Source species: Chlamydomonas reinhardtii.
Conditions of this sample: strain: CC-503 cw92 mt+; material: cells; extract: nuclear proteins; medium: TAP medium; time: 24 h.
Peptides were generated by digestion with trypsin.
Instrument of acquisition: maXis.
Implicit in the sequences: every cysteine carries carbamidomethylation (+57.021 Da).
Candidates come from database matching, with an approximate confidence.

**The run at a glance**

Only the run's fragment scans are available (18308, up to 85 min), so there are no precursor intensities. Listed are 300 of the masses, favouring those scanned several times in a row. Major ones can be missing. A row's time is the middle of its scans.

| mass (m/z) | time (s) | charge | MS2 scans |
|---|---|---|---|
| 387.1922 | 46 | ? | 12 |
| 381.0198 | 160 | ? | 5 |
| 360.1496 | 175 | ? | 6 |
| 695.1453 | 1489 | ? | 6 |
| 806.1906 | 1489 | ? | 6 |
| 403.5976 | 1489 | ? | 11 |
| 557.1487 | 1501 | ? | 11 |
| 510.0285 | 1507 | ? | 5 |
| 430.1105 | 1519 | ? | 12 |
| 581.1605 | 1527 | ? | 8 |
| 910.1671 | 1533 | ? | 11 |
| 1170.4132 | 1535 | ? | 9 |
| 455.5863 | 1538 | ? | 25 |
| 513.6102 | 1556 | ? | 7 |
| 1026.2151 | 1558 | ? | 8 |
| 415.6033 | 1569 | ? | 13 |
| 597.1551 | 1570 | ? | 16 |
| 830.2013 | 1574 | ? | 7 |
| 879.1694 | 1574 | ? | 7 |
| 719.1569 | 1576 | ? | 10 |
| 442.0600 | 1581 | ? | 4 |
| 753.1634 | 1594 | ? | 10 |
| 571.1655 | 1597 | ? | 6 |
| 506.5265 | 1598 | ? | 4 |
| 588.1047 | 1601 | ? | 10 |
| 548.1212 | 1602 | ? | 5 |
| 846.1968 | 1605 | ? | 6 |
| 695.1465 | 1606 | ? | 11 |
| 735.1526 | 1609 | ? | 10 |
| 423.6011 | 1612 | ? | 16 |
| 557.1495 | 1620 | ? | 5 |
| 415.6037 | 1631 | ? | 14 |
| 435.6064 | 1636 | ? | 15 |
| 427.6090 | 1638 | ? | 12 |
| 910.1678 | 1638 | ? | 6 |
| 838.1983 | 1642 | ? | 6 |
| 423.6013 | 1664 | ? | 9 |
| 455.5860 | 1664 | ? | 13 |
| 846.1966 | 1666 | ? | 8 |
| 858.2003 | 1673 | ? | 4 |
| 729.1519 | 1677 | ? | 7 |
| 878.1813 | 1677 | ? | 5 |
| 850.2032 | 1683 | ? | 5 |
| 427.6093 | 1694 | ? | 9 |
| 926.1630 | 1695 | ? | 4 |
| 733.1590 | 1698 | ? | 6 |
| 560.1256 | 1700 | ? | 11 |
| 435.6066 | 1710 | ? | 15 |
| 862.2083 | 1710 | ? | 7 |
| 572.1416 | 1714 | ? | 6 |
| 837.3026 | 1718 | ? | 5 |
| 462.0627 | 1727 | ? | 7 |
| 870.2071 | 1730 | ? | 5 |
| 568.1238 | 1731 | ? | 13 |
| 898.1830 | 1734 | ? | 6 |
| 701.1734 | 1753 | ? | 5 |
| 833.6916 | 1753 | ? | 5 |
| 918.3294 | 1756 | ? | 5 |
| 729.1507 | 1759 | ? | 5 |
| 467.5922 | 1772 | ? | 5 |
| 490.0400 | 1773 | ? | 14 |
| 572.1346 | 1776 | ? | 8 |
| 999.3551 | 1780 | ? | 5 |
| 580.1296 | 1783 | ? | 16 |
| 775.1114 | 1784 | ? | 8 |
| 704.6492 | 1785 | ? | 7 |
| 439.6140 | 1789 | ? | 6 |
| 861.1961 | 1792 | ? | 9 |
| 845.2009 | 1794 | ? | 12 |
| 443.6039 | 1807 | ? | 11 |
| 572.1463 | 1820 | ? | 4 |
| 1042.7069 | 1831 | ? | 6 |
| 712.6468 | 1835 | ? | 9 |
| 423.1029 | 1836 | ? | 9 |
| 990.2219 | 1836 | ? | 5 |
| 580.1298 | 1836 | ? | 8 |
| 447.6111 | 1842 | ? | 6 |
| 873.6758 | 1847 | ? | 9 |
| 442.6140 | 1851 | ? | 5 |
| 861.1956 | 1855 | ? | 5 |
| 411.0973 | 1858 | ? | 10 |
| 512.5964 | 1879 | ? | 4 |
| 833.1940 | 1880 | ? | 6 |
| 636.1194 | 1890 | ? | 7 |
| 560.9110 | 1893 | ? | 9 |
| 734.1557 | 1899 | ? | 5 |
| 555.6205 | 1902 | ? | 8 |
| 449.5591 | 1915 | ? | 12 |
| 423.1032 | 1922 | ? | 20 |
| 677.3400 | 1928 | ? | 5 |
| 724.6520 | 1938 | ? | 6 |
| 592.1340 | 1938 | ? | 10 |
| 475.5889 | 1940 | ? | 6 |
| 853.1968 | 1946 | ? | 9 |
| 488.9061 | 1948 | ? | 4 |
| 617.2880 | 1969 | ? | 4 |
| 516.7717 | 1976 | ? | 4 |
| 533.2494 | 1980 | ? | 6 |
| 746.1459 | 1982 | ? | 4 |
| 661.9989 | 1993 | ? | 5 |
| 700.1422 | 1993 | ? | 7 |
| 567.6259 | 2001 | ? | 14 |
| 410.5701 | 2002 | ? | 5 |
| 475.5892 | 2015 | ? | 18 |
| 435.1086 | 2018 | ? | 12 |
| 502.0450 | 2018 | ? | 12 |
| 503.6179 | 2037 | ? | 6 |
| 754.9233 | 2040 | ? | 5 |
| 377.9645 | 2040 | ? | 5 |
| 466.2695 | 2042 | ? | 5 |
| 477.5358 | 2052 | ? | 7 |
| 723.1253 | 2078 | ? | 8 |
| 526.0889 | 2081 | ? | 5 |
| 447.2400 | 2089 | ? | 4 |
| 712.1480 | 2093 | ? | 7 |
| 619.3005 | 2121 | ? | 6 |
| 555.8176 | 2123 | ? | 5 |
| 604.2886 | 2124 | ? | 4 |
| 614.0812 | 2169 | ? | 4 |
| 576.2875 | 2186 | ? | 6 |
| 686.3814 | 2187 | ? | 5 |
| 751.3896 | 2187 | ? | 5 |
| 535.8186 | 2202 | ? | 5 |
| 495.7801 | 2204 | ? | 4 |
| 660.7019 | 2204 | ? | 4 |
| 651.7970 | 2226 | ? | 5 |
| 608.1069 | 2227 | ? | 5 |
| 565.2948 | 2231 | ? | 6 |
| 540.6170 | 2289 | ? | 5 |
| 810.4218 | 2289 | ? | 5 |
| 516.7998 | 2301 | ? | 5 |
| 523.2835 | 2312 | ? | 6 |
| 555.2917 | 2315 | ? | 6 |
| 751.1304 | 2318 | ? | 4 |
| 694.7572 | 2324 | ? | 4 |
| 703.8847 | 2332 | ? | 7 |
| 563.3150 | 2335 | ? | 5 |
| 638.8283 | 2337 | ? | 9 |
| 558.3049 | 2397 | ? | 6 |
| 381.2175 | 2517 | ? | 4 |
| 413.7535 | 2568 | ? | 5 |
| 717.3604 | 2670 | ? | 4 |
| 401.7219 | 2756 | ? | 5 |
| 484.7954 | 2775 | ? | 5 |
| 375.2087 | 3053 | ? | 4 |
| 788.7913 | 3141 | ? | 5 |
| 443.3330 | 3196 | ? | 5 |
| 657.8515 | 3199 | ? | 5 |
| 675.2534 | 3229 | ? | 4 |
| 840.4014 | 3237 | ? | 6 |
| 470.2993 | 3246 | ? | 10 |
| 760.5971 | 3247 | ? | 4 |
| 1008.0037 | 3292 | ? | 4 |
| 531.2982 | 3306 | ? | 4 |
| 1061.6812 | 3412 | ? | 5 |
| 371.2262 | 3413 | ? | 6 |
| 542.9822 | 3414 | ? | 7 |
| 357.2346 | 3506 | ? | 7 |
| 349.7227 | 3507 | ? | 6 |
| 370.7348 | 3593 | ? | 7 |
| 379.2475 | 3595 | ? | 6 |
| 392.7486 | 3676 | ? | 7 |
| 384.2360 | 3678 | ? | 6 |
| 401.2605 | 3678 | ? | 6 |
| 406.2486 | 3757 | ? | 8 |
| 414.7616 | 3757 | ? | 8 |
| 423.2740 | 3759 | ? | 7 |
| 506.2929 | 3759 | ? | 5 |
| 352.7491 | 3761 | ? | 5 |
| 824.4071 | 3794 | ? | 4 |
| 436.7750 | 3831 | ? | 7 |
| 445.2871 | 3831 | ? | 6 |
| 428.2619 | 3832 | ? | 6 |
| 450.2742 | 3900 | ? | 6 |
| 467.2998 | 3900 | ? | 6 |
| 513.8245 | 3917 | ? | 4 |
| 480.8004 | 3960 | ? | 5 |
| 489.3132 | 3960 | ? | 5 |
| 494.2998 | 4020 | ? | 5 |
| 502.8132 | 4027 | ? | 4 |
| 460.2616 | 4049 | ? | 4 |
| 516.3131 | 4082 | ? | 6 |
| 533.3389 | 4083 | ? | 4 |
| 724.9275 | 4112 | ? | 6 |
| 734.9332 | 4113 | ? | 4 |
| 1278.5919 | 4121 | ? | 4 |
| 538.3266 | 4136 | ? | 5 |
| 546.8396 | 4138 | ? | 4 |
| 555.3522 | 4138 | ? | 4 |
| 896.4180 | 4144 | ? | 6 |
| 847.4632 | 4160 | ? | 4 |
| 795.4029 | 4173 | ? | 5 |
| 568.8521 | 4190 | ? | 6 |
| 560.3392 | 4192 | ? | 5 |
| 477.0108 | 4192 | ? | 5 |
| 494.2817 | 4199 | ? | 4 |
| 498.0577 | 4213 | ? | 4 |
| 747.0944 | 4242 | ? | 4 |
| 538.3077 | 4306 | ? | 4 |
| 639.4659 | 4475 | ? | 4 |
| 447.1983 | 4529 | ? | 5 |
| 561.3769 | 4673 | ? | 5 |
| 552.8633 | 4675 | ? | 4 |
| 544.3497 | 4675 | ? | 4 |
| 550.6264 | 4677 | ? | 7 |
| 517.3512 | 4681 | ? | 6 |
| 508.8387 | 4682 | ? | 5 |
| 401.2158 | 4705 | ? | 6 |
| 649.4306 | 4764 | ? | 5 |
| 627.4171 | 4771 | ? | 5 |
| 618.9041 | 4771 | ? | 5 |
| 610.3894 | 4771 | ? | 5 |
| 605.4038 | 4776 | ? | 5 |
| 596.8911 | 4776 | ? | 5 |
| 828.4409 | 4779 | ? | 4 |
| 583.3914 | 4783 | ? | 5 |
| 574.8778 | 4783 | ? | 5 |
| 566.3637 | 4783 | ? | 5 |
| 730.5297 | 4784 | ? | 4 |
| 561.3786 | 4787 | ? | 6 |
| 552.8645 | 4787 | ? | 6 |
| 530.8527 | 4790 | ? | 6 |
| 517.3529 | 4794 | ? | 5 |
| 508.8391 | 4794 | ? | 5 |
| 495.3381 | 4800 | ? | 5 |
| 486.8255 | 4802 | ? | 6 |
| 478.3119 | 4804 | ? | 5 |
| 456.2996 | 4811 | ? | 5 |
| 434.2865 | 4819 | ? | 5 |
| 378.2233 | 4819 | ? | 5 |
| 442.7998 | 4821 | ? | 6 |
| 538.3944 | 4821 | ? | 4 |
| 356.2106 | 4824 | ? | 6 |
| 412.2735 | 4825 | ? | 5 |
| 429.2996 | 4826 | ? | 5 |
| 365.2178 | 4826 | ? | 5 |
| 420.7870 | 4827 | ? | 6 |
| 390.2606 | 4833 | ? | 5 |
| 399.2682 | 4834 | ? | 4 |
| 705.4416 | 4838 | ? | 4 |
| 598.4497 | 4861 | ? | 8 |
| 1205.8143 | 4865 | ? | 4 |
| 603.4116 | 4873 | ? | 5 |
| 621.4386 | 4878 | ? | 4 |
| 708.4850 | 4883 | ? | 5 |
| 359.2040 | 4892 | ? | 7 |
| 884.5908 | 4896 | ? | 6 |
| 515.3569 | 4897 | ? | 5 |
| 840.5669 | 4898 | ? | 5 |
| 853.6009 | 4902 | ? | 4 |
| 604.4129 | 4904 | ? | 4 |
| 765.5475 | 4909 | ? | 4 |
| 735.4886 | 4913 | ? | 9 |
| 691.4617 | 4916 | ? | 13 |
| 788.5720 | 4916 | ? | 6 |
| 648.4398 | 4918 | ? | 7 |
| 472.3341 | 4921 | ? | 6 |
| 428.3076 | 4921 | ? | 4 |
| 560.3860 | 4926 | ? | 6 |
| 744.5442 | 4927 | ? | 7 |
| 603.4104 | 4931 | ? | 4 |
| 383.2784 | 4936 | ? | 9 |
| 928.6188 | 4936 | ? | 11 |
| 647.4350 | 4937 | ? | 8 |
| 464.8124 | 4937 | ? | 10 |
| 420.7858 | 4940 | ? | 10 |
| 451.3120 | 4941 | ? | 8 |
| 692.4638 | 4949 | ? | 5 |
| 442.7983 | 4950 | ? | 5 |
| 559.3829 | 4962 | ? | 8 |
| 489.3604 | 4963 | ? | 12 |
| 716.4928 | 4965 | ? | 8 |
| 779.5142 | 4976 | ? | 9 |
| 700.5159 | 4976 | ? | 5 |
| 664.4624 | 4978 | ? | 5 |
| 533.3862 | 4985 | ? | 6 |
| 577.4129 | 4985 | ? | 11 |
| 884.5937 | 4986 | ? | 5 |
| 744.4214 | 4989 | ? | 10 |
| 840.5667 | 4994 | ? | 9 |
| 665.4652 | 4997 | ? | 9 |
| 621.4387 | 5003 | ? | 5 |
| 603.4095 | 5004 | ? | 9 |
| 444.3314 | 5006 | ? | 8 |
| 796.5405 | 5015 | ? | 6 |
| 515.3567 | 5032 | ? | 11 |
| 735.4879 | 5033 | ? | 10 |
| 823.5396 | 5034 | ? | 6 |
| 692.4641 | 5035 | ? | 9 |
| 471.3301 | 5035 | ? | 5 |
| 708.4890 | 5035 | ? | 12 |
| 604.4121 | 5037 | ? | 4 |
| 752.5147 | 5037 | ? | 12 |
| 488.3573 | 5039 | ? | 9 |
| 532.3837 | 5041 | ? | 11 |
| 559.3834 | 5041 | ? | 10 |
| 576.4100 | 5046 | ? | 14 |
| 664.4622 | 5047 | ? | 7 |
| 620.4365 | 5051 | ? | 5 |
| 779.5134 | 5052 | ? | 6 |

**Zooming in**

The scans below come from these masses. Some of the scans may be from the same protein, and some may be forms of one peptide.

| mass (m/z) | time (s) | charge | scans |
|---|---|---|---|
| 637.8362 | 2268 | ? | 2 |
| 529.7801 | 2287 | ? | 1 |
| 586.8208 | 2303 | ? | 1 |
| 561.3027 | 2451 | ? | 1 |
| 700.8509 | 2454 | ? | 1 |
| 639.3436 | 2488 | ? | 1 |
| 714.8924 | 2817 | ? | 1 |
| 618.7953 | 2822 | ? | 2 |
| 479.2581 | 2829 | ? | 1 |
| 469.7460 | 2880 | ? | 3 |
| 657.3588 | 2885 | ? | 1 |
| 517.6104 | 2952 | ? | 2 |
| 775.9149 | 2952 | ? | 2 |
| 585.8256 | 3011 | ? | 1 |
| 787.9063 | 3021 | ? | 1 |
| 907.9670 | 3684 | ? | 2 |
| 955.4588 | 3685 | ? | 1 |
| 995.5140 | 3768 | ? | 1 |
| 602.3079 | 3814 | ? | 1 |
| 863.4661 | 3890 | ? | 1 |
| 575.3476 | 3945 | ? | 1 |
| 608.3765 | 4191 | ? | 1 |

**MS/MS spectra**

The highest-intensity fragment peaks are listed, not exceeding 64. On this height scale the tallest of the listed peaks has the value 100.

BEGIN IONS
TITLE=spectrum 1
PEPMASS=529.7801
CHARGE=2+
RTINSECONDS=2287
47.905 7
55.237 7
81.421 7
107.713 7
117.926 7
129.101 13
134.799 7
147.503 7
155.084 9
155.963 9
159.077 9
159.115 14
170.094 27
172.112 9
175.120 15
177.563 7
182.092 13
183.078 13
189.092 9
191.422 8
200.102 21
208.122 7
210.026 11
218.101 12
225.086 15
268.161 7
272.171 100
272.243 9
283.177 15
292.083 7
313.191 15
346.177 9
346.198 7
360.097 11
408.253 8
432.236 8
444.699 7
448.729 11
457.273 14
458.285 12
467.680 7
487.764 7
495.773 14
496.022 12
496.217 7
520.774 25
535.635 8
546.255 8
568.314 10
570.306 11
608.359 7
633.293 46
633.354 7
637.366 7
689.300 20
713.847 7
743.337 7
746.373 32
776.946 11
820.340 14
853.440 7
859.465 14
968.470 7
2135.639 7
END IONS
Rank 1: QALISAENGR
Conf.: almost certain, 99%
From: CBM20 domain-containing protein (CHLRE_12g492750v5, A0A2K3D1W5)
Explained peaks: 175.12 = y1; 346.18 = y3; 546.26 = y5; 633.29 = y6; 746.37 = y7; 859.47 = y8; 200.10 = b2; 313.19 = b3; 182.09 = b2-H2O; 183.08 = b2-NH3; 408.25 = b4-H2O; 520.77 = precursor-H2O^2+

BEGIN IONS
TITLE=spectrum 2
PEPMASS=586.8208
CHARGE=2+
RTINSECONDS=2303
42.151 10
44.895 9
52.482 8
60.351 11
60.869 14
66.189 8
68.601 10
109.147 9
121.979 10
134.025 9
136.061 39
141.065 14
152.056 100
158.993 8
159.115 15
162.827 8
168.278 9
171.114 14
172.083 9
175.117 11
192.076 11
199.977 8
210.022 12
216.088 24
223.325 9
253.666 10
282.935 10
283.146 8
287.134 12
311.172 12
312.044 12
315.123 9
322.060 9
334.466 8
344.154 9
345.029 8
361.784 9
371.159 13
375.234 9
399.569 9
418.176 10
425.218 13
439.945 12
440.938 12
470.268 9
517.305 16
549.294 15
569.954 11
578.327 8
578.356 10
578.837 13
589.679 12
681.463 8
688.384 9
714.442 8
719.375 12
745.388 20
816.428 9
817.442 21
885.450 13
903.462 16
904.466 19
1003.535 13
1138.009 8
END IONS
Rank 1: VAVSAGGANAISR
Conf.: highly likely, 90%
From: RNA helicase (CHLRE_12g540200v5, A0A2K3D6Z4)
Explained peaks: 175.12 = y1; 375.23 = y3; 688.38 = y7; 745.39 = y8; 816.43 = y9; 903.46 = y10; 171.11 = b2; 885.45 = y10-H2O

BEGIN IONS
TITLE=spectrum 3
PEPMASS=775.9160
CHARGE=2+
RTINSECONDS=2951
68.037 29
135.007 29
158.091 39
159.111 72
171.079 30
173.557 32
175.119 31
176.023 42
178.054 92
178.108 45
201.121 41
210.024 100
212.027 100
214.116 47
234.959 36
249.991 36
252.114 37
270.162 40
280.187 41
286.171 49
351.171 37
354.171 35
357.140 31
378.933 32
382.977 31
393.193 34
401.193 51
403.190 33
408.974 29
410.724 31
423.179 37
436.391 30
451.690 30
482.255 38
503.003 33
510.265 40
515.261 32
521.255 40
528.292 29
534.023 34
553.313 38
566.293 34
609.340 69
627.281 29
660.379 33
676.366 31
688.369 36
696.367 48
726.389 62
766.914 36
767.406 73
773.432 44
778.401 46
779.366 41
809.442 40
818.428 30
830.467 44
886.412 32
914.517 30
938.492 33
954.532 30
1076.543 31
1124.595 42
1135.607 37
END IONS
Rank 1: SVVNGREISVTFSR
Conf.: almost certain, 99%
From: Uncharacterized protein (CHLRE_13g586916v5, A8HUN2)
Explained peaks: 175.12 = y1; 510.27 = y4; 609.34 = y5; 696.37 = y6; 809.44 = y7; 938.49 = y8; 286.17 = b3; 158.09 = y1-NH3; 1124.60 = b11-H2O; 159.11 = a2; 766.91 = precursor-H2O^2+; 767.41 = precursor-NH3^2+

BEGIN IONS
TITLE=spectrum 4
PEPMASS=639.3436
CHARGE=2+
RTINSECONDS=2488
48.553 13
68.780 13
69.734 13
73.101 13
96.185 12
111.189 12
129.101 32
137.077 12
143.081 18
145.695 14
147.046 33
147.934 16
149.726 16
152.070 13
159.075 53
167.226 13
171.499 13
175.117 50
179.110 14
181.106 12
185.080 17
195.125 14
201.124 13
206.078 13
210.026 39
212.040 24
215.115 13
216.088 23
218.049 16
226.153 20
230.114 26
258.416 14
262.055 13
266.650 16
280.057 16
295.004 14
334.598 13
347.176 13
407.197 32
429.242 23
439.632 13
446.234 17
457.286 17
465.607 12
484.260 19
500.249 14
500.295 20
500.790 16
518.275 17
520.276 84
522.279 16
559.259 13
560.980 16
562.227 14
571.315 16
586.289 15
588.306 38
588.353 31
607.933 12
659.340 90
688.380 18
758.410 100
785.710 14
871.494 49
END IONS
Rank 1: YDKLVAAAAAER
Conf.: almost certain, 99%
From: CBM20 domain-containing protein (CHLRE_12g492750v5, A0A2K3D1W5)
Explained peaks: 175.12 = y1; 446.23 = y4; 588.31 = y6; 659.34 = y7; 758.41 = y8; 871.49 = y9; 500.30 = y10^2+; 407.20 = b3; 520.28 = b4; 500.25 = y5-NH3

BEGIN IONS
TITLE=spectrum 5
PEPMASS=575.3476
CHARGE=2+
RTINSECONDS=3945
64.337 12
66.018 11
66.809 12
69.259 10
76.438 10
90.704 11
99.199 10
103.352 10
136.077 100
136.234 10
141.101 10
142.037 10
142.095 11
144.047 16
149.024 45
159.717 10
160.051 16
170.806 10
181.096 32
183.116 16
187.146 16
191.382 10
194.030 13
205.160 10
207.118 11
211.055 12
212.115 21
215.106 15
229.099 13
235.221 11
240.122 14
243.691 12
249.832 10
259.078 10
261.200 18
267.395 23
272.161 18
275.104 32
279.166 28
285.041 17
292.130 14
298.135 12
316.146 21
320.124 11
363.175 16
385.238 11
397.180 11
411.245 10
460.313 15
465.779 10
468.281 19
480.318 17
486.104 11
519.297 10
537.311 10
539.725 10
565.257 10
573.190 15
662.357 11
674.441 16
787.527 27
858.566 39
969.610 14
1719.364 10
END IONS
Rank 1: YQALLTSILK
Conf.: more likely than not, 75%
From: Uncharacterized protein (CHLRE_12g521100v5, A0A2K3D437), if the peptide is right
Explained peaks: 460.31 = y4; 674.44 = y6; 787.53 = y7; 858.57 = y8; 292.13 = b2; 275.10 = b2-NH3; 136.08 = Imm-Y

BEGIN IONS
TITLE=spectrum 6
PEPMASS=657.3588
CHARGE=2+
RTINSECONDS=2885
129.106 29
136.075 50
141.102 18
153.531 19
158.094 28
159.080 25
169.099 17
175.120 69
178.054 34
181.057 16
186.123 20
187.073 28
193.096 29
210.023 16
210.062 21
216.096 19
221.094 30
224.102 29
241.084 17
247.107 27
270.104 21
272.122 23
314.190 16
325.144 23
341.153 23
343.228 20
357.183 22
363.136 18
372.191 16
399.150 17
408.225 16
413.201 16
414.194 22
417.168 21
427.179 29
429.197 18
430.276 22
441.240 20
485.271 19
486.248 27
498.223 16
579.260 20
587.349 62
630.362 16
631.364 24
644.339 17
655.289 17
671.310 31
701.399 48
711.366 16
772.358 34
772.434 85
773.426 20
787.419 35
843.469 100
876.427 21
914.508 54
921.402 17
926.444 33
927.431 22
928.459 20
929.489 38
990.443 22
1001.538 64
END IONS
Rank 1: ALQSAAAAEAAAIR
Conf.: almost certain, 99%
From: CBM20 domain-containing protein (CHLRE_12g492750v5, A0A2K3D1W5)
Explained peaks: 175.12 = y1; 430.28 = y4; 630.36 = y6; 701.40 = y7; 772.43 = y8; 843.47 = y9; 914.51 = y10; 1001.54 = y11; 158.09 = y1-NH3

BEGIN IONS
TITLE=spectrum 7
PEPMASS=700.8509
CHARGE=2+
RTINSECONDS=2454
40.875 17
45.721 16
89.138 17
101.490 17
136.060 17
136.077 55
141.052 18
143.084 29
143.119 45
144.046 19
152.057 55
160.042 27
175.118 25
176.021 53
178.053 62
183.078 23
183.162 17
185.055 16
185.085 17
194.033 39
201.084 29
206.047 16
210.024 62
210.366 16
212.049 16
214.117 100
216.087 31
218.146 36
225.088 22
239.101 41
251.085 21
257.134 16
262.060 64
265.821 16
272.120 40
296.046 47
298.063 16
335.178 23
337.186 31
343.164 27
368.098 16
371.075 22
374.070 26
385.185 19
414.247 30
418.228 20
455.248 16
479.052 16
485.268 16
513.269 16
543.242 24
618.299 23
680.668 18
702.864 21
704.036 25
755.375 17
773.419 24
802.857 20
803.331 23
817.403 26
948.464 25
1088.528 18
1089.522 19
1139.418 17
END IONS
Rank 1: AAAVAEAQAAEAEAK
Conf.: almost certain, 99%
From: CBM20 domain-containing protein (CHLRE_12g492750v5, A0A2K3D1W5)
Explained peaks: 218.15 = y2; 418.23 = y4; 618.30 = y6; 817.40 = y8; 1088.53 = y11; 143.08 = b2; 214.12 = b3; 513.27 = b6; 485.27 = a6; 1089.52 = y11 iso1

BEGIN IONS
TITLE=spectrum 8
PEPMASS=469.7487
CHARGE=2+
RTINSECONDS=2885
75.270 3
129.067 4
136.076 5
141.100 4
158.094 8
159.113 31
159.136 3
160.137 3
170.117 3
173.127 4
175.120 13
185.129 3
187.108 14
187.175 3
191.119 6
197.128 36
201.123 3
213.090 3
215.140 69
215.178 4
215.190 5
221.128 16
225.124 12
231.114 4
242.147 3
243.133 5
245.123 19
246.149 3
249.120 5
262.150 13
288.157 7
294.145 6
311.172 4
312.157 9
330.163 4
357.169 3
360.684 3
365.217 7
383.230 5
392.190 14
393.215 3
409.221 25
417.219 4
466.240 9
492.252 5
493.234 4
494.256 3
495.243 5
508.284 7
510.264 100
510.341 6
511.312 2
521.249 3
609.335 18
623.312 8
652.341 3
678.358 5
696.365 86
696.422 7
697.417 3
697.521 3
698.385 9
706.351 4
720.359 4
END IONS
Against scan 3, this peptide measures about 612.33 Da lighter. Recurring here: scan 3's y1, y4, y5 and y6.
Rank 1: EISVTFSR
Conf.: almost certain, 99%
From: Uncharacterized protein (CHLRE_13g586916v5, A8HUN2)
Explained peaks: 175.12 = y1; 262.15 = y2; 409.22 = y3; 510.26 = y4; 609.34 = y5; 696.37 = y6; 243.13 = b2; 330.16 = b3; 158.09 = y1-NH3; 245.12 = y2-NH3; 392.19 = y3-NH3; 492.25 = y4-H2O; 493.23 = y4-NH3; 678.36 = y6-H2O; 225.12 = b2-H2O; 312.16 = b3-H2O; 215.14 = a2; 159.11 = internal SV-CO; 173.13 = internal IS-CO; 187.11 = internal SV; 201.12 = internal IS; 221.13 = internal TF-CO; 231.11 = internal TF-H2O; 249.12 = internal TF; 288.16 = internal SVT

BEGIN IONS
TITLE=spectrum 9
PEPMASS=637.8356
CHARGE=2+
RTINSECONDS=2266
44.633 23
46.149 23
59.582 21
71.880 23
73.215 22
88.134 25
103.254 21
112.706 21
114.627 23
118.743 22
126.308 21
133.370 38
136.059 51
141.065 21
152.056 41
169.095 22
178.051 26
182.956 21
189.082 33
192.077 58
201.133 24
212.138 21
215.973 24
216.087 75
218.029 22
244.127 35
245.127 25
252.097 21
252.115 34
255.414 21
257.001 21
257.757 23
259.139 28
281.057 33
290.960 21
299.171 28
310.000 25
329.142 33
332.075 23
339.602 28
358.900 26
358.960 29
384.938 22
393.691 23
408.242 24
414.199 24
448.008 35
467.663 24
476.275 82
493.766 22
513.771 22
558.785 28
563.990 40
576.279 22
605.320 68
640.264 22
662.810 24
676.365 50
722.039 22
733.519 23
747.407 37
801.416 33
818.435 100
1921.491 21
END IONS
Rank 1: AAADKAAAELTSR
Conf.: almost certain, 99%
From: CBM20 domain-containing protein (CHLRE_12g492750v5, A0A2K3D1W5)
Explained peaks: 476.28 = y4; 605.32 = y5; 676.37 = y6; 747.41 = y7; 818.44 = y8; 329.14 = b4; 245.13 = y2-NH3; 801.42 = y8-NH3

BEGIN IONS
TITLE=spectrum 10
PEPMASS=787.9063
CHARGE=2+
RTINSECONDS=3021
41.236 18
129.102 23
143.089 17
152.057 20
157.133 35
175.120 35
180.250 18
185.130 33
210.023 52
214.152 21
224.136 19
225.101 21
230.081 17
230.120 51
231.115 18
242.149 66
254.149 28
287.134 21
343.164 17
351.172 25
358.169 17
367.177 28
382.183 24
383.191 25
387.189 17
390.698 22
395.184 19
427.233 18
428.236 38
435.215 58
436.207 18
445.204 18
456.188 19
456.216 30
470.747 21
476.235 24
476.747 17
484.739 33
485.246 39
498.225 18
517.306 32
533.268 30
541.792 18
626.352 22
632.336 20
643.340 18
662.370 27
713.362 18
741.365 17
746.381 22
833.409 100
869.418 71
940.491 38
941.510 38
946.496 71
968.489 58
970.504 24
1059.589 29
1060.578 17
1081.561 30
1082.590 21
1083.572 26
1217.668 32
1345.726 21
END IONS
Rank 1: TQQSALLSNDLASAR
Conf.: almost certain, 99%
From: CBM20 domain-containing protein (CHLRE_12g492750v5, A0A2K3D1W5)
Explained peaks: 175.12 = y1; 517.31 = y5; 632.34 = y6; 746.38 = y7; 833.41 = y8; 946.50 = y9; 1059.59 = y10; 1217.67 = y12; 1345.73 = y13; 358.17 = b3; 445.20 = b4; 498.23 = b5-H2O; 287.13 = internal QSA; 343.16 = internal NDL; 387.19 = internal DLAS

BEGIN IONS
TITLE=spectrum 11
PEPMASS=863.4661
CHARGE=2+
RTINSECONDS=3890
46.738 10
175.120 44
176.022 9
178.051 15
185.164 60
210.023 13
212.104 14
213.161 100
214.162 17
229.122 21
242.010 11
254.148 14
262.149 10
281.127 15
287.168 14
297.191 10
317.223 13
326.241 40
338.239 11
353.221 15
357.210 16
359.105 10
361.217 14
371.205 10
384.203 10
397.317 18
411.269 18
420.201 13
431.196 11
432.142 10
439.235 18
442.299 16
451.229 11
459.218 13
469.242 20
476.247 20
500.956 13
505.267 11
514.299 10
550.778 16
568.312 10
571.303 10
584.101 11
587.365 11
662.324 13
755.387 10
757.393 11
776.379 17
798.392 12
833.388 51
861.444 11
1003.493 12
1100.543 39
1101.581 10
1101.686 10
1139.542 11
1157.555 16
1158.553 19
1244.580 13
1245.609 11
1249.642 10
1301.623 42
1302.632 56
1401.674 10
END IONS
Rank 1: LVLVGSGPGLGNWDVSR
Conf.: almost certain, 99%
From: CBM20 domain-containing protein (CHLRE_12g492750v5, A0A2K3D1W5)
Explained peaks: 175.12 = y1; 262.15 = y2; 361.22 = y3; 476.25 = y4; 662.32 = y5; 776.38 = y6; 833.39 = y7; 1003.49 = y9; 1100.54 = y10; 550.78 = y10^2+; 1157.56 = y11; 1244.58 = y12; 1301.62 = y13; 757.39 = y15^2+; 213.16 = b2; 326.24 = b3; 459.22 = y4-NH3; 1139.54 = y11-H2O; 185.16 = a2; 212.10 = internal GPG; 357.21 = internal LVGS; 214.16 = b2 iso1; 1158.55 = y11 iso1; 1302.63 = y13 iso1

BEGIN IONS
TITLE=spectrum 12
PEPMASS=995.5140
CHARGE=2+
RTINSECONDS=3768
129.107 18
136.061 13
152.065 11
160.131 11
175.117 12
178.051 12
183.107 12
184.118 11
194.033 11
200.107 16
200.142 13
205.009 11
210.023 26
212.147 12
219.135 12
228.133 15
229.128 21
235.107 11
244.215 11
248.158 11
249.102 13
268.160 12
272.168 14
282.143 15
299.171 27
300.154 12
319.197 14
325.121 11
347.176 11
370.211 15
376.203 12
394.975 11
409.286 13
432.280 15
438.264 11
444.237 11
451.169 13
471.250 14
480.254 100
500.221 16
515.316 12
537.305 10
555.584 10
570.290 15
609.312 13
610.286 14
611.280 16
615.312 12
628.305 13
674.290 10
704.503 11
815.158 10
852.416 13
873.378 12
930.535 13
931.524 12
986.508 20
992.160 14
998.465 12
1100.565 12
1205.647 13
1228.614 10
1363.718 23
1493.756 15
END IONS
Rank 1: QVAAQEASFQAQLADLATK
Conf.: almost certain, 99%
From: CBM20 domain-containing protein (CHLRE_12g492750v5, A0A2K3D1W5)
Explained peaks: 248.16 = y2; 319.20 = y3; 432.28 = y4; 1205.65 = y11; 1363.72 = y13; 228.13 = b2; 299.17 = b3; 370.21 = b4; 282.14 = b3-NH3; 480.25 = b5-H2O; 610.29 = b6-NH3; 200.14 = a2; 986.51 = precursor-H2O^2+; 300.15 = internal LAD

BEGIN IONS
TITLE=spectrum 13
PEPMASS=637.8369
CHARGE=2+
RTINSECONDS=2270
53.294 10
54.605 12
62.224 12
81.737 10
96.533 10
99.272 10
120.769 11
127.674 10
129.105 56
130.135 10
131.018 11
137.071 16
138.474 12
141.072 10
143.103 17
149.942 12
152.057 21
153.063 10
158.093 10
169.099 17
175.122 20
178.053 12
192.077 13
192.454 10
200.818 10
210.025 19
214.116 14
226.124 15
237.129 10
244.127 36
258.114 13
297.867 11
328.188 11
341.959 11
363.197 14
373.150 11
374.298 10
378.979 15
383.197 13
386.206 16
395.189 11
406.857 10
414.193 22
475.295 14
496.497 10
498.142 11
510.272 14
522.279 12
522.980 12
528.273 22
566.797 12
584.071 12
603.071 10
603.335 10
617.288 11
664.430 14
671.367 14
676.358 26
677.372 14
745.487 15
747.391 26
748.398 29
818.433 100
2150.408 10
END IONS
Same precursor as scan 9 and at about the same time. Shared peaks include scan 9's y6, y7 and y8.
Rank 1: AAADKAAAELTSR
Conf.: almost certain, 99%
From: CBM20 domain-containing protein (CHLRE_12g492750v5, A0A2K3D1W5)
Explained peaks: 363.20 = y3; 676.36 = y6; 747.39 = y7; 818.43 = y8; 566.80 = y11^2+; 214.12 = b3; 528.27 = b6; 158.09 = y1-NH3; 522.28 = y10-H2O^2+; 510.27 = b6-H2O

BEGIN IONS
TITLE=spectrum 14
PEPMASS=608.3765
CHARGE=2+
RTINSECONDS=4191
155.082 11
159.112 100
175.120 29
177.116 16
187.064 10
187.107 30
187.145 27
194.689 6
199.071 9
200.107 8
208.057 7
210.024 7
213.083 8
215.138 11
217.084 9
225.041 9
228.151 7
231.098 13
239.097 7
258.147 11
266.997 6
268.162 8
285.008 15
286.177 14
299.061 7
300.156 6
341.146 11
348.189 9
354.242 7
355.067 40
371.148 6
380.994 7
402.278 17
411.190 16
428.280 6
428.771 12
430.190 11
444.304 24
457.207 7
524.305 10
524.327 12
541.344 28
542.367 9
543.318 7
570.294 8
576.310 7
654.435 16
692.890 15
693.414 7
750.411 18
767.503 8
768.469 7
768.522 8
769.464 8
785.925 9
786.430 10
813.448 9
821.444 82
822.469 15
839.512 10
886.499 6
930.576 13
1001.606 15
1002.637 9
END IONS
Rank 1: TLAYLLPGLVR
Conf.: almost certain, 99%
From: RNA helicase (CHLRE_12g540200v5, A0A2K3D6Z4)
Explained peaks: 175.12 = y1; 541.34 = y5; 654.44 = y6; 767.50 = y7; 930.58 = y8; 1001.61 = y9; 215.14 = b2; 286.18 = b3; 524.33 = y5-NH3; 268.16 = b3-H2O; 187.15 = a2

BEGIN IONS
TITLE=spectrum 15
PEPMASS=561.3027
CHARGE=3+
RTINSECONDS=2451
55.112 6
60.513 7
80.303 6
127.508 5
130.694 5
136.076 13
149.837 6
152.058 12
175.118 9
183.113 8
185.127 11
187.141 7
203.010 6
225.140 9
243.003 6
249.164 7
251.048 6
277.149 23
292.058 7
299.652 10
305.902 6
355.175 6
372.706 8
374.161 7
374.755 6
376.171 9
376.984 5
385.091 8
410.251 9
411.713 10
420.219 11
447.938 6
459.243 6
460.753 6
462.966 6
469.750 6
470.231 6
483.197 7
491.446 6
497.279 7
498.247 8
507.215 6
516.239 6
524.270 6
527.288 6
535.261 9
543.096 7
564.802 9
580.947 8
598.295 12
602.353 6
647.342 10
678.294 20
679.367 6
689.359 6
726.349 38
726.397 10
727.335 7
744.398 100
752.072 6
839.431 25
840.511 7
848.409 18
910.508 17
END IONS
Rank 1: ARPGDTQLVPTTAAQR
Conf.: highly likely, 90%
From: RNA helicase (CHLRE_12g540200v5, A0A2K3D6Z4)
Explained peaks: 175.12 = y1; 647.34 = y6; 744.40 = y7; 372.71 = y7^2+; 679.37 = y13^2+; 598.30 = b6; 299.65 = b6^2+; 726.35 = b7; 839.43 = b8; 420.22 = b8^2+; 469.75 = b9^2+; 726.40 = y7-H2O; 411.71 = b8-NH3^2+; 460.75 = b9-H2O^2+

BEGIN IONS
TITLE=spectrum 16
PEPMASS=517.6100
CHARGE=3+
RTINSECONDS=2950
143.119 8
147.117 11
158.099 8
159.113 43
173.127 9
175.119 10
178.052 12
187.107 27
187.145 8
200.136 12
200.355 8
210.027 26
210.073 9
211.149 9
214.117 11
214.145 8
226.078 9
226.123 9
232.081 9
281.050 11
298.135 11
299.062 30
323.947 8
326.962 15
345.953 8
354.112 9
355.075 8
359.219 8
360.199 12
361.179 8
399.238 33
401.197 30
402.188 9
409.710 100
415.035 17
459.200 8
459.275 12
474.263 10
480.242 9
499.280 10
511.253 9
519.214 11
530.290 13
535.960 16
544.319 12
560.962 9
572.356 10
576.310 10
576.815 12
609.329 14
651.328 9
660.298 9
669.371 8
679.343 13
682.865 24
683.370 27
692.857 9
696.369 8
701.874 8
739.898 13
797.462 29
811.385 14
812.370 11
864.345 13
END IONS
The same neutral mass as scan 3, at another charge and at about the same time. Shared peaks include scan 3's y1, y5 and y6.
Rank 1: SVVNGREISVTFSR
Conf.: highly likely, 90%
From: Uncharacterized protein (CHLRE_13g586916v5, A8HUN2)
Explained peaks: 175.12 = y1; 609.33 = y5; 696.37 = y6; 576.31 = y10^2+; 682.87 = y12^2+; 187.11 = b2; 679.34 = y6-NH3; 159.11 = a2; 576.82 = y10^2+ iso1; 683.37 = y12^2+ iso1

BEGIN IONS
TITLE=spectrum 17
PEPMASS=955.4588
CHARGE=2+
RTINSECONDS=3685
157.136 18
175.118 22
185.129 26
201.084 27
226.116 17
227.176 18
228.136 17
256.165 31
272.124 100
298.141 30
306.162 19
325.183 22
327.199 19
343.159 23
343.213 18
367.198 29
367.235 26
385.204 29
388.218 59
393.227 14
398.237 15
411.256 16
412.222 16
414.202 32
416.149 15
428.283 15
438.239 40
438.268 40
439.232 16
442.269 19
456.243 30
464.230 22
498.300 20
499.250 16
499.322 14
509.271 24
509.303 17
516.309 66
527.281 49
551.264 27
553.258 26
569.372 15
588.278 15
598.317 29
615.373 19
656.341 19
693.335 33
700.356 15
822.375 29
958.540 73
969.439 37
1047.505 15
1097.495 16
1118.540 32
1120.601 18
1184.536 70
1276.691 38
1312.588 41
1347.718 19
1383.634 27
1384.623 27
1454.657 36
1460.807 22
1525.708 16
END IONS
Rank 1: EAALAAAQSQFEAASSAMR
Conf.: almost certain, 99%
From: CBM20 domain-containing protein (CHLRE_12g492750v5, A0A2K3D1W5)
Explained peaks: 175.12 = y1; 306.16 = y2; 464.23 = y4; 551.26 = y5; 693.34 = y7; 822.38 = y8; 969.44 = y9; 1097.50 = y10; 1184.54 = y11; 1312.59 = y12; 1383.63 = y13; 1454.66 = y14; 1525.71 = y15; 201.08 = b2; 272.12 = b3; 385.20 = b4; 456.24 = b5; 527.28 = b6; 598.32 = b7; 367.20 = b4-H2O; 438.24 = b5-H2O; 509.27 = b6-H2O; 185.13 = internal AL; 256.17 = internal AAL; 327.20 = internal AALA

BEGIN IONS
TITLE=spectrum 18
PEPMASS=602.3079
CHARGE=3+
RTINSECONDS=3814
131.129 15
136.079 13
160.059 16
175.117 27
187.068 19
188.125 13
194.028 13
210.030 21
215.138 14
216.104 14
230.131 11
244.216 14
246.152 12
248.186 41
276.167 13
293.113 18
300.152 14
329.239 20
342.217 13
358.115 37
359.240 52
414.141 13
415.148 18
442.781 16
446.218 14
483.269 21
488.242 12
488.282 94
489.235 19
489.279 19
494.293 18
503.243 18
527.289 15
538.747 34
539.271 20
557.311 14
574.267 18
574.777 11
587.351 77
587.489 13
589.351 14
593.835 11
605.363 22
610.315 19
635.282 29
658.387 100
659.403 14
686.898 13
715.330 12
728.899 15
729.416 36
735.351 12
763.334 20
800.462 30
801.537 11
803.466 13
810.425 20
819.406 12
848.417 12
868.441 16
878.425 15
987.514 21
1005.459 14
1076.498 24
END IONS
Rank 1: ADYERQLEAAAVELAR
Conf.: almost certain, 99%
From: CBM20 domain-containing protein (CHLRE_12g492750v5, A0A2K3D1W5)
Explained peaks: 175.12 = y1; 246.15 = y2; 359.24 = y3; 488.28 = y4; 587.35 = y5; 658.39 = y6; 729.42 = y7; 800.46 = y8; 187.07 = b2; 635.28 = b5; 763.33 = b6; 1005.46 = b8; 503.24 = b8^2+; 1076.50 = b9; 538.75 = b9^2+; 574.27 = b10^2+; 342.22 = y3-NH3; 715.33 = b13-NH3^2+; 293.11 = internal YE; 527.29 = internal ERQL; 136.08 = Imm-Y

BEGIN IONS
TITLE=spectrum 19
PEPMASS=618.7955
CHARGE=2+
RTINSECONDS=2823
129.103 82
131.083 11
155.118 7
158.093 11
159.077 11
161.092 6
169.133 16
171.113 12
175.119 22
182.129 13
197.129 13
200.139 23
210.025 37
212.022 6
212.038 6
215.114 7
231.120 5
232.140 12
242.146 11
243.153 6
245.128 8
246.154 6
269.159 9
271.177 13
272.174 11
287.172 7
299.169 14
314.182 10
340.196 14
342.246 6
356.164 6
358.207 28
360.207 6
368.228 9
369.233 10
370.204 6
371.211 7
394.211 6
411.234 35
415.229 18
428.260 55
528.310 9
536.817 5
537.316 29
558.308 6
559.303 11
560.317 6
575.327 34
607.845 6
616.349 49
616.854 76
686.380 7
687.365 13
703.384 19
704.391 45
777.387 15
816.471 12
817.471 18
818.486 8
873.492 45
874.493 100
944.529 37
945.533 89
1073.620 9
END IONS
Rank 1: STGDVSMLAEAR
Conf.: highly likely, 90%
From: CBM20 domain-containing protein (CHLRE_12g492750v5, A0A2K3D1W5)
Explained peaks: 175.12 = y1; 246.15 = y2; 777.39 = y7; 158.09 = y1-NH3; 161.09 = a2

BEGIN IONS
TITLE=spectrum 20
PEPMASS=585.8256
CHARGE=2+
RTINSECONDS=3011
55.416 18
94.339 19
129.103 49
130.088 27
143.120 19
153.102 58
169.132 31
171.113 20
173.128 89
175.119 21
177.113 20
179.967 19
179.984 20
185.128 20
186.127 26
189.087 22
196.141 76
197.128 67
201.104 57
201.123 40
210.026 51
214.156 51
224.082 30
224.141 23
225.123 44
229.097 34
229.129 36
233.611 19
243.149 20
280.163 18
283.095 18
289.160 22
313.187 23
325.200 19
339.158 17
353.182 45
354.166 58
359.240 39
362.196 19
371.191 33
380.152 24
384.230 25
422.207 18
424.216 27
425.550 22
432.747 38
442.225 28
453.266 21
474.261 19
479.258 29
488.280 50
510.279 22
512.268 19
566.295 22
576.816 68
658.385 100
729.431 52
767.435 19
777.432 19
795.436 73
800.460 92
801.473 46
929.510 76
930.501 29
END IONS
Relative to scan 18, the neutral mass is about 634.27 Da lighter. Shared peaks include scan 18's y1, y3, y4, y6, y7 and y8. Moved by the same mass: that scan's b8 to 371.19 (b3 here), b9 to 442.23 (b4 here).
Rank 1: QLEAAAVELAR
Conf.: almost certain, 99%
From: CBM20 domain-containing protein (CHLRE_12g492750v5, A0A2K3D1W5)
Explained peaks: 175.12 = y1; 359.24 = y3; 488.28 = y4; 658.39 = y6; 729.43 = y7; 800.46 = y8; 929.51 = y9; 371.19 = b3; 442.23 = b4; 229.13 = y2-NH3; 224.14 = b2-H2O; 225.12 = b2-NH3; 353.18 = b3-H2O; 354.17 = b3-NH3; 424.22 = b4-H2O; 566.30 = b6-H2O; 214.16 = a2; 576.82 = precursor-H2O^2+; 313.19 = internal AAAV

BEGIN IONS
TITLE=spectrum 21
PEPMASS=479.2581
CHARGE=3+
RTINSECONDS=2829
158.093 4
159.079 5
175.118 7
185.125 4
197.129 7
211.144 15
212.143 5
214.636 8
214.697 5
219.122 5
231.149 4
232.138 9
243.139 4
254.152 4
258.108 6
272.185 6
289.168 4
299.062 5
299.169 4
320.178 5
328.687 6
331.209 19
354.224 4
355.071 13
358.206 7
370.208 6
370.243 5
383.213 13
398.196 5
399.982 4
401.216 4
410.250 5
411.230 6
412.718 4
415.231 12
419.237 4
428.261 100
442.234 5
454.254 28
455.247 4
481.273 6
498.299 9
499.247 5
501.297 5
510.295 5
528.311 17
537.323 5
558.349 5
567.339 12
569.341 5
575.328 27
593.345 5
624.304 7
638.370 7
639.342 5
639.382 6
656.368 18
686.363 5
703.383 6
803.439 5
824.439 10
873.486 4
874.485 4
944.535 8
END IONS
Rank 1: LQEQLGEALAAHR
Conf.: almost certain, 99%
From: CBM20 domain-containing protein (CHLRE_12g492750v5, A0A2K3D1W5)
Explained peaks: 175.12 = y1; 383.21 = y3; 454.25 = y4; 567.34 = y5; 638.37 = y6; 824.44 = y8; 412.72 = y8^2+; 499.25 = b4; 158.09 = y1-NH3

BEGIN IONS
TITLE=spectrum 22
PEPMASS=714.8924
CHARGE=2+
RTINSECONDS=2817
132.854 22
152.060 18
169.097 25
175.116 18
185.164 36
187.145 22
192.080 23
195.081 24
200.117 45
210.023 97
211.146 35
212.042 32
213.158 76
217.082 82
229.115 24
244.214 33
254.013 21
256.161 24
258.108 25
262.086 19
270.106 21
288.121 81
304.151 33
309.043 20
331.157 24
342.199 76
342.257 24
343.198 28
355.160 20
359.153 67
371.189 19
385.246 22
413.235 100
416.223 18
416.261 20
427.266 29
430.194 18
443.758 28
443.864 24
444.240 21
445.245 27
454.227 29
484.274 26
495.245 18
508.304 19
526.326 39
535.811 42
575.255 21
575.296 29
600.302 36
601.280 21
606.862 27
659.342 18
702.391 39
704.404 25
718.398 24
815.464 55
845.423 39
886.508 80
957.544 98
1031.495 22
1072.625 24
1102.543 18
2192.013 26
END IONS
Rank 1: SEAALAALKEAQAR
Conf.: almost certain, 99%
From: CBM20 domain-containing protein (CHLRE_12g492750v5, A0A2K3D1W5)
Explained peaks: 175.12 = y1; 445.25 = y4; 702.39 = y6; 815.46 = y7; 886.51 = y8; 443.76 = y8^2+; 957.54 = y9; 535.81 = y10^2+; 606.86 = y12^2+; 217.08 = b2; 288.12 = b3; 359.15 = b4; 270.11 = b3-H2O; 454.23 = b5-H2O; 331.16 = a4

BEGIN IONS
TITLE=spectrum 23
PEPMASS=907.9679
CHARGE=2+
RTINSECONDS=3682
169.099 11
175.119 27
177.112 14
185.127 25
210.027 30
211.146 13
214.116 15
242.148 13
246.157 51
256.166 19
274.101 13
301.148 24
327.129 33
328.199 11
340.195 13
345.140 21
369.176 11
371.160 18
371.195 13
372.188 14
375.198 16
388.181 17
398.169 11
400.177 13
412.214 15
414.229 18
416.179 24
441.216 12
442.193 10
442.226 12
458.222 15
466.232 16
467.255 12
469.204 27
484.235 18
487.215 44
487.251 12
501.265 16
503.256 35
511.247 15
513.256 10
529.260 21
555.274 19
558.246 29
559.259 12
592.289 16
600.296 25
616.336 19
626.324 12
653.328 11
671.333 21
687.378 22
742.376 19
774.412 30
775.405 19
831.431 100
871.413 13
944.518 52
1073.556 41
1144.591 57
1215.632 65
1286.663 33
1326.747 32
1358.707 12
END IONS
Rank 1: LAASDAAAAELGSALQEAR
Conf.: highly likely, 90%
From: CBM20 domain-containing protein (CHLRE_12g492750v5, A0A2K3D1W5)
Explained peaks: 175.12 = y1; 246.16 = y2; 375.20 = y3; 503.26 = y4; 616.34 = y5; 687.38 = y6; 774.41 = y7; 831.43 = y8; 944.52 = y9; 1073.56 = y10; 1144.59 = y11; 1215.63 = y12; 1286.66 = y13; 185.13 = b2; 256.17 = b3; 458.22 = b5; 529.26 = b6; 600.30 = b7; 671.33 = b8; 742.38 = b9; 871.41 = b10; 511.25 = b6-H2O; 653.33 = b8-H2O; 501.27 = a6; 214.12 = internal AAA; 242.15 = internal LQ; 274.10 = internal ASD; 345.14 = internal AASD; 371.20 = internal LQE; 442.23 = internal ALQE

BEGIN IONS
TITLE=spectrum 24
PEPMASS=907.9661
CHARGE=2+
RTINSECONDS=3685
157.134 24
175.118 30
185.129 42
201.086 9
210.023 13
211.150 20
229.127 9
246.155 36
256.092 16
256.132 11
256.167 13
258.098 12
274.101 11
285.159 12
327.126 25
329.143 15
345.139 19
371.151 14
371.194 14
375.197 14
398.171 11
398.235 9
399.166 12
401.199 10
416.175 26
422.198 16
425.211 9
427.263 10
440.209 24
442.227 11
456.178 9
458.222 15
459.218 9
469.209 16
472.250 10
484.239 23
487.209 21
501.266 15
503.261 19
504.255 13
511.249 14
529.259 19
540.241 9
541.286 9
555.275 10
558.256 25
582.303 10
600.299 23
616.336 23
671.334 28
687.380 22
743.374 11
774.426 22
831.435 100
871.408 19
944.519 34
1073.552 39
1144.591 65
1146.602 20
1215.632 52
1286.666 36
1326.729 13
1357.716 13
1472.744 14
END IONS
Same precursor as scan 23 and at about the same time. Shared peaks include that scan's y6, y7, y8, y9, y10, y11, y12 and y13.
Rank 1: LAASDAAAAELGSALQEAR
Conf.: almost certain, 99%
From: CBM20 domain-containing protein (CHLRE_12g492750v5, A0A2K3D1W5)
Explained peaks: 175.12 = y1; 246.16 = y2; 375.20 = y3; 503.26 = y4; 616.34 = y5; 687.38 = y6; 774.43 = y7; 831.44 = y8; 944.52 = y9; 1073.55 = y10; 1144.59 = y11; 1215.63 = y12; 1286.67 = y13; 1357.72 = y14; 1472.74 = y15; 185.13 = b2; 256.17 = b3; 458.22 = b5; 529.26 = b6; 600.30 = b7; 671.33 = b8; 871.41 = b10; 229.13 = y2-NH3; 440.21 = b5-H2O; 511.25 = b6-H2O; 157.13 = a2; 501.27 = a6; 201.09 = internal AE; 256.09 = internal ASD-H2O; 274.10 = internal ASD; 329.14 = internal QEA; 345.14 = internal AASD; 371.19 = internal LQE; 442.23 = internal ALQE

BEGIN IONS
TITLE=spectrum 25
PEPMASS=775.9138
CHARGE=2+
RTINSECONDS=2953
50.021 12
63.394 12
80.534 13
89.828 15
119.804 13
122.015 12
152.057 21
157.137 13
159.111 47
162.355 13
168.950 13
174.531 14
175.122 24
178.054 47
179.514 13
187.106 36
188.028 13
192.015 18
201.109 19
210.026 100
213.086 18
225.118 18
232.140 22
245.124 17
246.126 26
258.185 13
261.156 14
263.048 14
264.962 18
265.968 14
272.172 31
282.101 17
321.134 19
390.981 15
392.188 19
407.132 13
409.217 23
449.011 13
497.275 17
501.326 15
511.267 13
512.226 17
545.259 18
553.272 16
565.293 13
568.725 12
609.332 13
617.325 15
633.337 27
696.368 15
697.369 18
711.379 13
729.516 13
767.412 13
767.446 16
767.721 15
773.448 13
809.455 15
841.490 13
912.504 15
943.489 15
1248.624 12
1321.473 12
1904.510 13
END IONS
Same precursor as scan 3 and at about the same time. Shared peaks include that scan's y1, y5, y6 and y7.
Rank 1: SVVNGREISVTFSR
Conf.: almost certain, 99%
From: Uncharacterized protein (CHLRE_13g586916v5, A8HUN2)
Explained peaks: 175.12 = y1; 409.22 = y3; 609.33 = y5; 696.37 = y6; 809.46 = y7; 633.34 = y11^2+; 187.11 = b2; 245.12 = y2-NH3; 392.19 = y3-NH3; 1248.62 = y11-NH3; 159.11 = a2; 258.19 = a3; 767.41 = precursor-NH3^2+

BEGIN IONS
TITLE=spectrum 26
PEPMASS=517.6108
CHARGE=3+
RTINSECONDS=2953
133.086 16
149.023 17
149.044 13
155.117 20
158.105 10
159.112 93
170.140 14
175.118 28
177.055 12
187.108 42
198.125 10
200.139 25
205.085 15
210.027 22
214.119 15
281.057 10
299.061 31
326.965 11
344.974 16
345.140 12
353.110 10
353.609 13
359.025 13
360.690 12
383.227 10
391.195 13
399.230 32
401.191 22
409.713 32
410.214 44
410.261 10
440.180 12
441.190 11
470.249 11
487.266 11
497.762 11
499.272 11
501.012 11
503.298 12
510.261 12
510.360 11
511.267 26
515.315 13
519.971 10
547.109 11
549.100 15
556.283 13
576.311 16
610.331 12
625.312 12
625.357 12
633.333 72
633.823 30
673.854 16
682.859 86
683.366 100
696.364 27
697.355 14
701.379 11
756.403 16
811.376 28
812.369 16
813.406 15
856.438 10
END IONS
Same precursor as scan 16 and at about the same time. The peaks in common include scan 16's b2, y1, y6, y10^2+ and y12^2+.
Rank 1: SVVNGREISVTFSR
Conf.: highly likely, 90%
From: Uncharacterized protein (CHLRE_13g586916v5, A8HUN2)
Explained peaks: 175.12 = y1; 510.26 = y4; 696.36 = y6; 576.31 = y10^2+; 633.33 = y11^2+; 682.86 = y12^2+; 187.11 = b2; 673.85 = y12-H2O^2+; 159.11 = a2; 683.37 = y12^2+ iso1

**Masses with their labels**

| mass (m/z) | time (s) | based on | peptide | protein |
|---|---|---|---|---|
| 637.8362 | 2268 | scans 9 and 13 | AAADKAAAELTSR | CBM20 domain-containing protein (A0A2K3D1W5) |
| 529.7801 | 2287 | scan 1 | QALISAENGR | CBM20 domain-containing protein (A0A2K3D1W5) |
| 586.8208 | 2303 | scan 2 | VAVSAGGANAISR | RNA helicase (A0A2K3D6Z4) |
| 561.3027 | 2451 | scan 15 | ARPGDTQLVPTTAAQR | RNA helicase (A0A2K3D6Z4) |
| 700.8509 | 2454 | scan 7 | AAAVAEAQAAEAEAK | CBM20 domain-containing protein (A0A2K3D1W5) |
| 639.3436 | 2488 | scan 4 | YDKLVAAAAAER | CBM20 domain-containing protein (A0A2K3D1W5) |
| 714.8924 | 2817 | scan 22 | SEAALAALKEAQAR | CBM20 domain-containing protein (A0A2K3D1W5) |
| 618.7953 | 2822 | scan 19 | STGDVSMLAEAR | CBM20 domain-containing protein (A0A2K3D1W5) |
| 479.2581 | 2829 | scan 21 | LQEQLGEALAAHR | CBM20 domain-containing protein (A0A2K3D1W5) |
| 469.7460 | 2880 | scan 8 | EISVTFSR | Uncharacterized protein (A8HUN2) |
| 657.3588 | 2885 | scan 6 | ALQSAAAAEAAAIR | CBM20 domain-containing protein (A0A2K3D1W5) |
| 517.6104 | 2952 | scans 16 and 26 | SVVNGREISVTFSR | Uncharacterized protein (A8HUN2) |
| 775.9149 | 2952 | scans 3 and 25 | SVVNGREISVTFSR | Uncharacterized protein (A8HUN2) |
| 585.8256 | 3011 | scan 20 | QLEAAAVELAR | CBM20 domain-containing protein (A0A2K3D1W5) |
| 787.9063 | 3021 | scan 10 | TQQSALLSNDLASAR | CBM20 domain-containing protein (A0A2K3D1W5) |
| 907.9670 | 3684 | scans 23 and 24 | LAASDAAAAELGSALQEAR | CBM20 domain-containing protein (A0A2K3D1W5) |
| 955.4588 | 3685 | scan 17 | EAALAAAQSQFEAASSAMR | CBM20 domain-containing protein (A0A2K3D1W5) |
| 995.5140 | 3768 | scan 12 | QVAAQEASFQAQLADLATK | CBM20 domain-containing protein (A0A2K3D1W5) |
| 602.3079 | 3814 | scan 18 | ADYERQLEAAAVELAR | CBM20 domain-containing protein (A0A2K3D1W5) |
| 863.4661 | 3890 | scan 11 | LVLVGSGPGLGNWDVSR | CBM20 domain-containing protein (A0A2K3D1W5) |
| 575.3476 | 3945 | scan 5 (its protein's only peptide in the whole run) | YQALLTSILK (uncertain) | Uncharacterized protein (A0A2K3D437), if the peptide is right (rests on one peptide) |
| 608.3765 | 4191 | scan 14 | TLAYLLPGLVR | RNA helicase (A0A2K3D6Z4) |

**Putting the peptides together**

- Scans 1, 4, 6, 7, 9, 10, 11, 12, 13, 17, 18, 19, 20, 21, 22, 23 and 24: 15 peptides of CBM20 domain-containing protein (CHLRE_12g492750v5, A0A2K3D1W5). These scans cover residues 367-383, 1042-1051, 1211-1222, 1227-1258, 1358-1376, 1702-1716, 1792-1807, 1852-1864, 1877-1895, 1966-1979, 2046-2059 and 2760-2786 of its 3466 residues.
- Scans 2, 14 and 15: 3 peptides of RNA helicase (CHLRE_12g540200v5, A0A2K3D6Z4). These scans cover residues 233-243, 479-491 and 803-818 of its 1117 residues.
- Scans 3, 8, 16, 25 and 26: 2 peptides of Uncharacterized protein (CHLRE_13g586916v5, A8HUN2). These scans cover residues 115-128 of its 286 residues.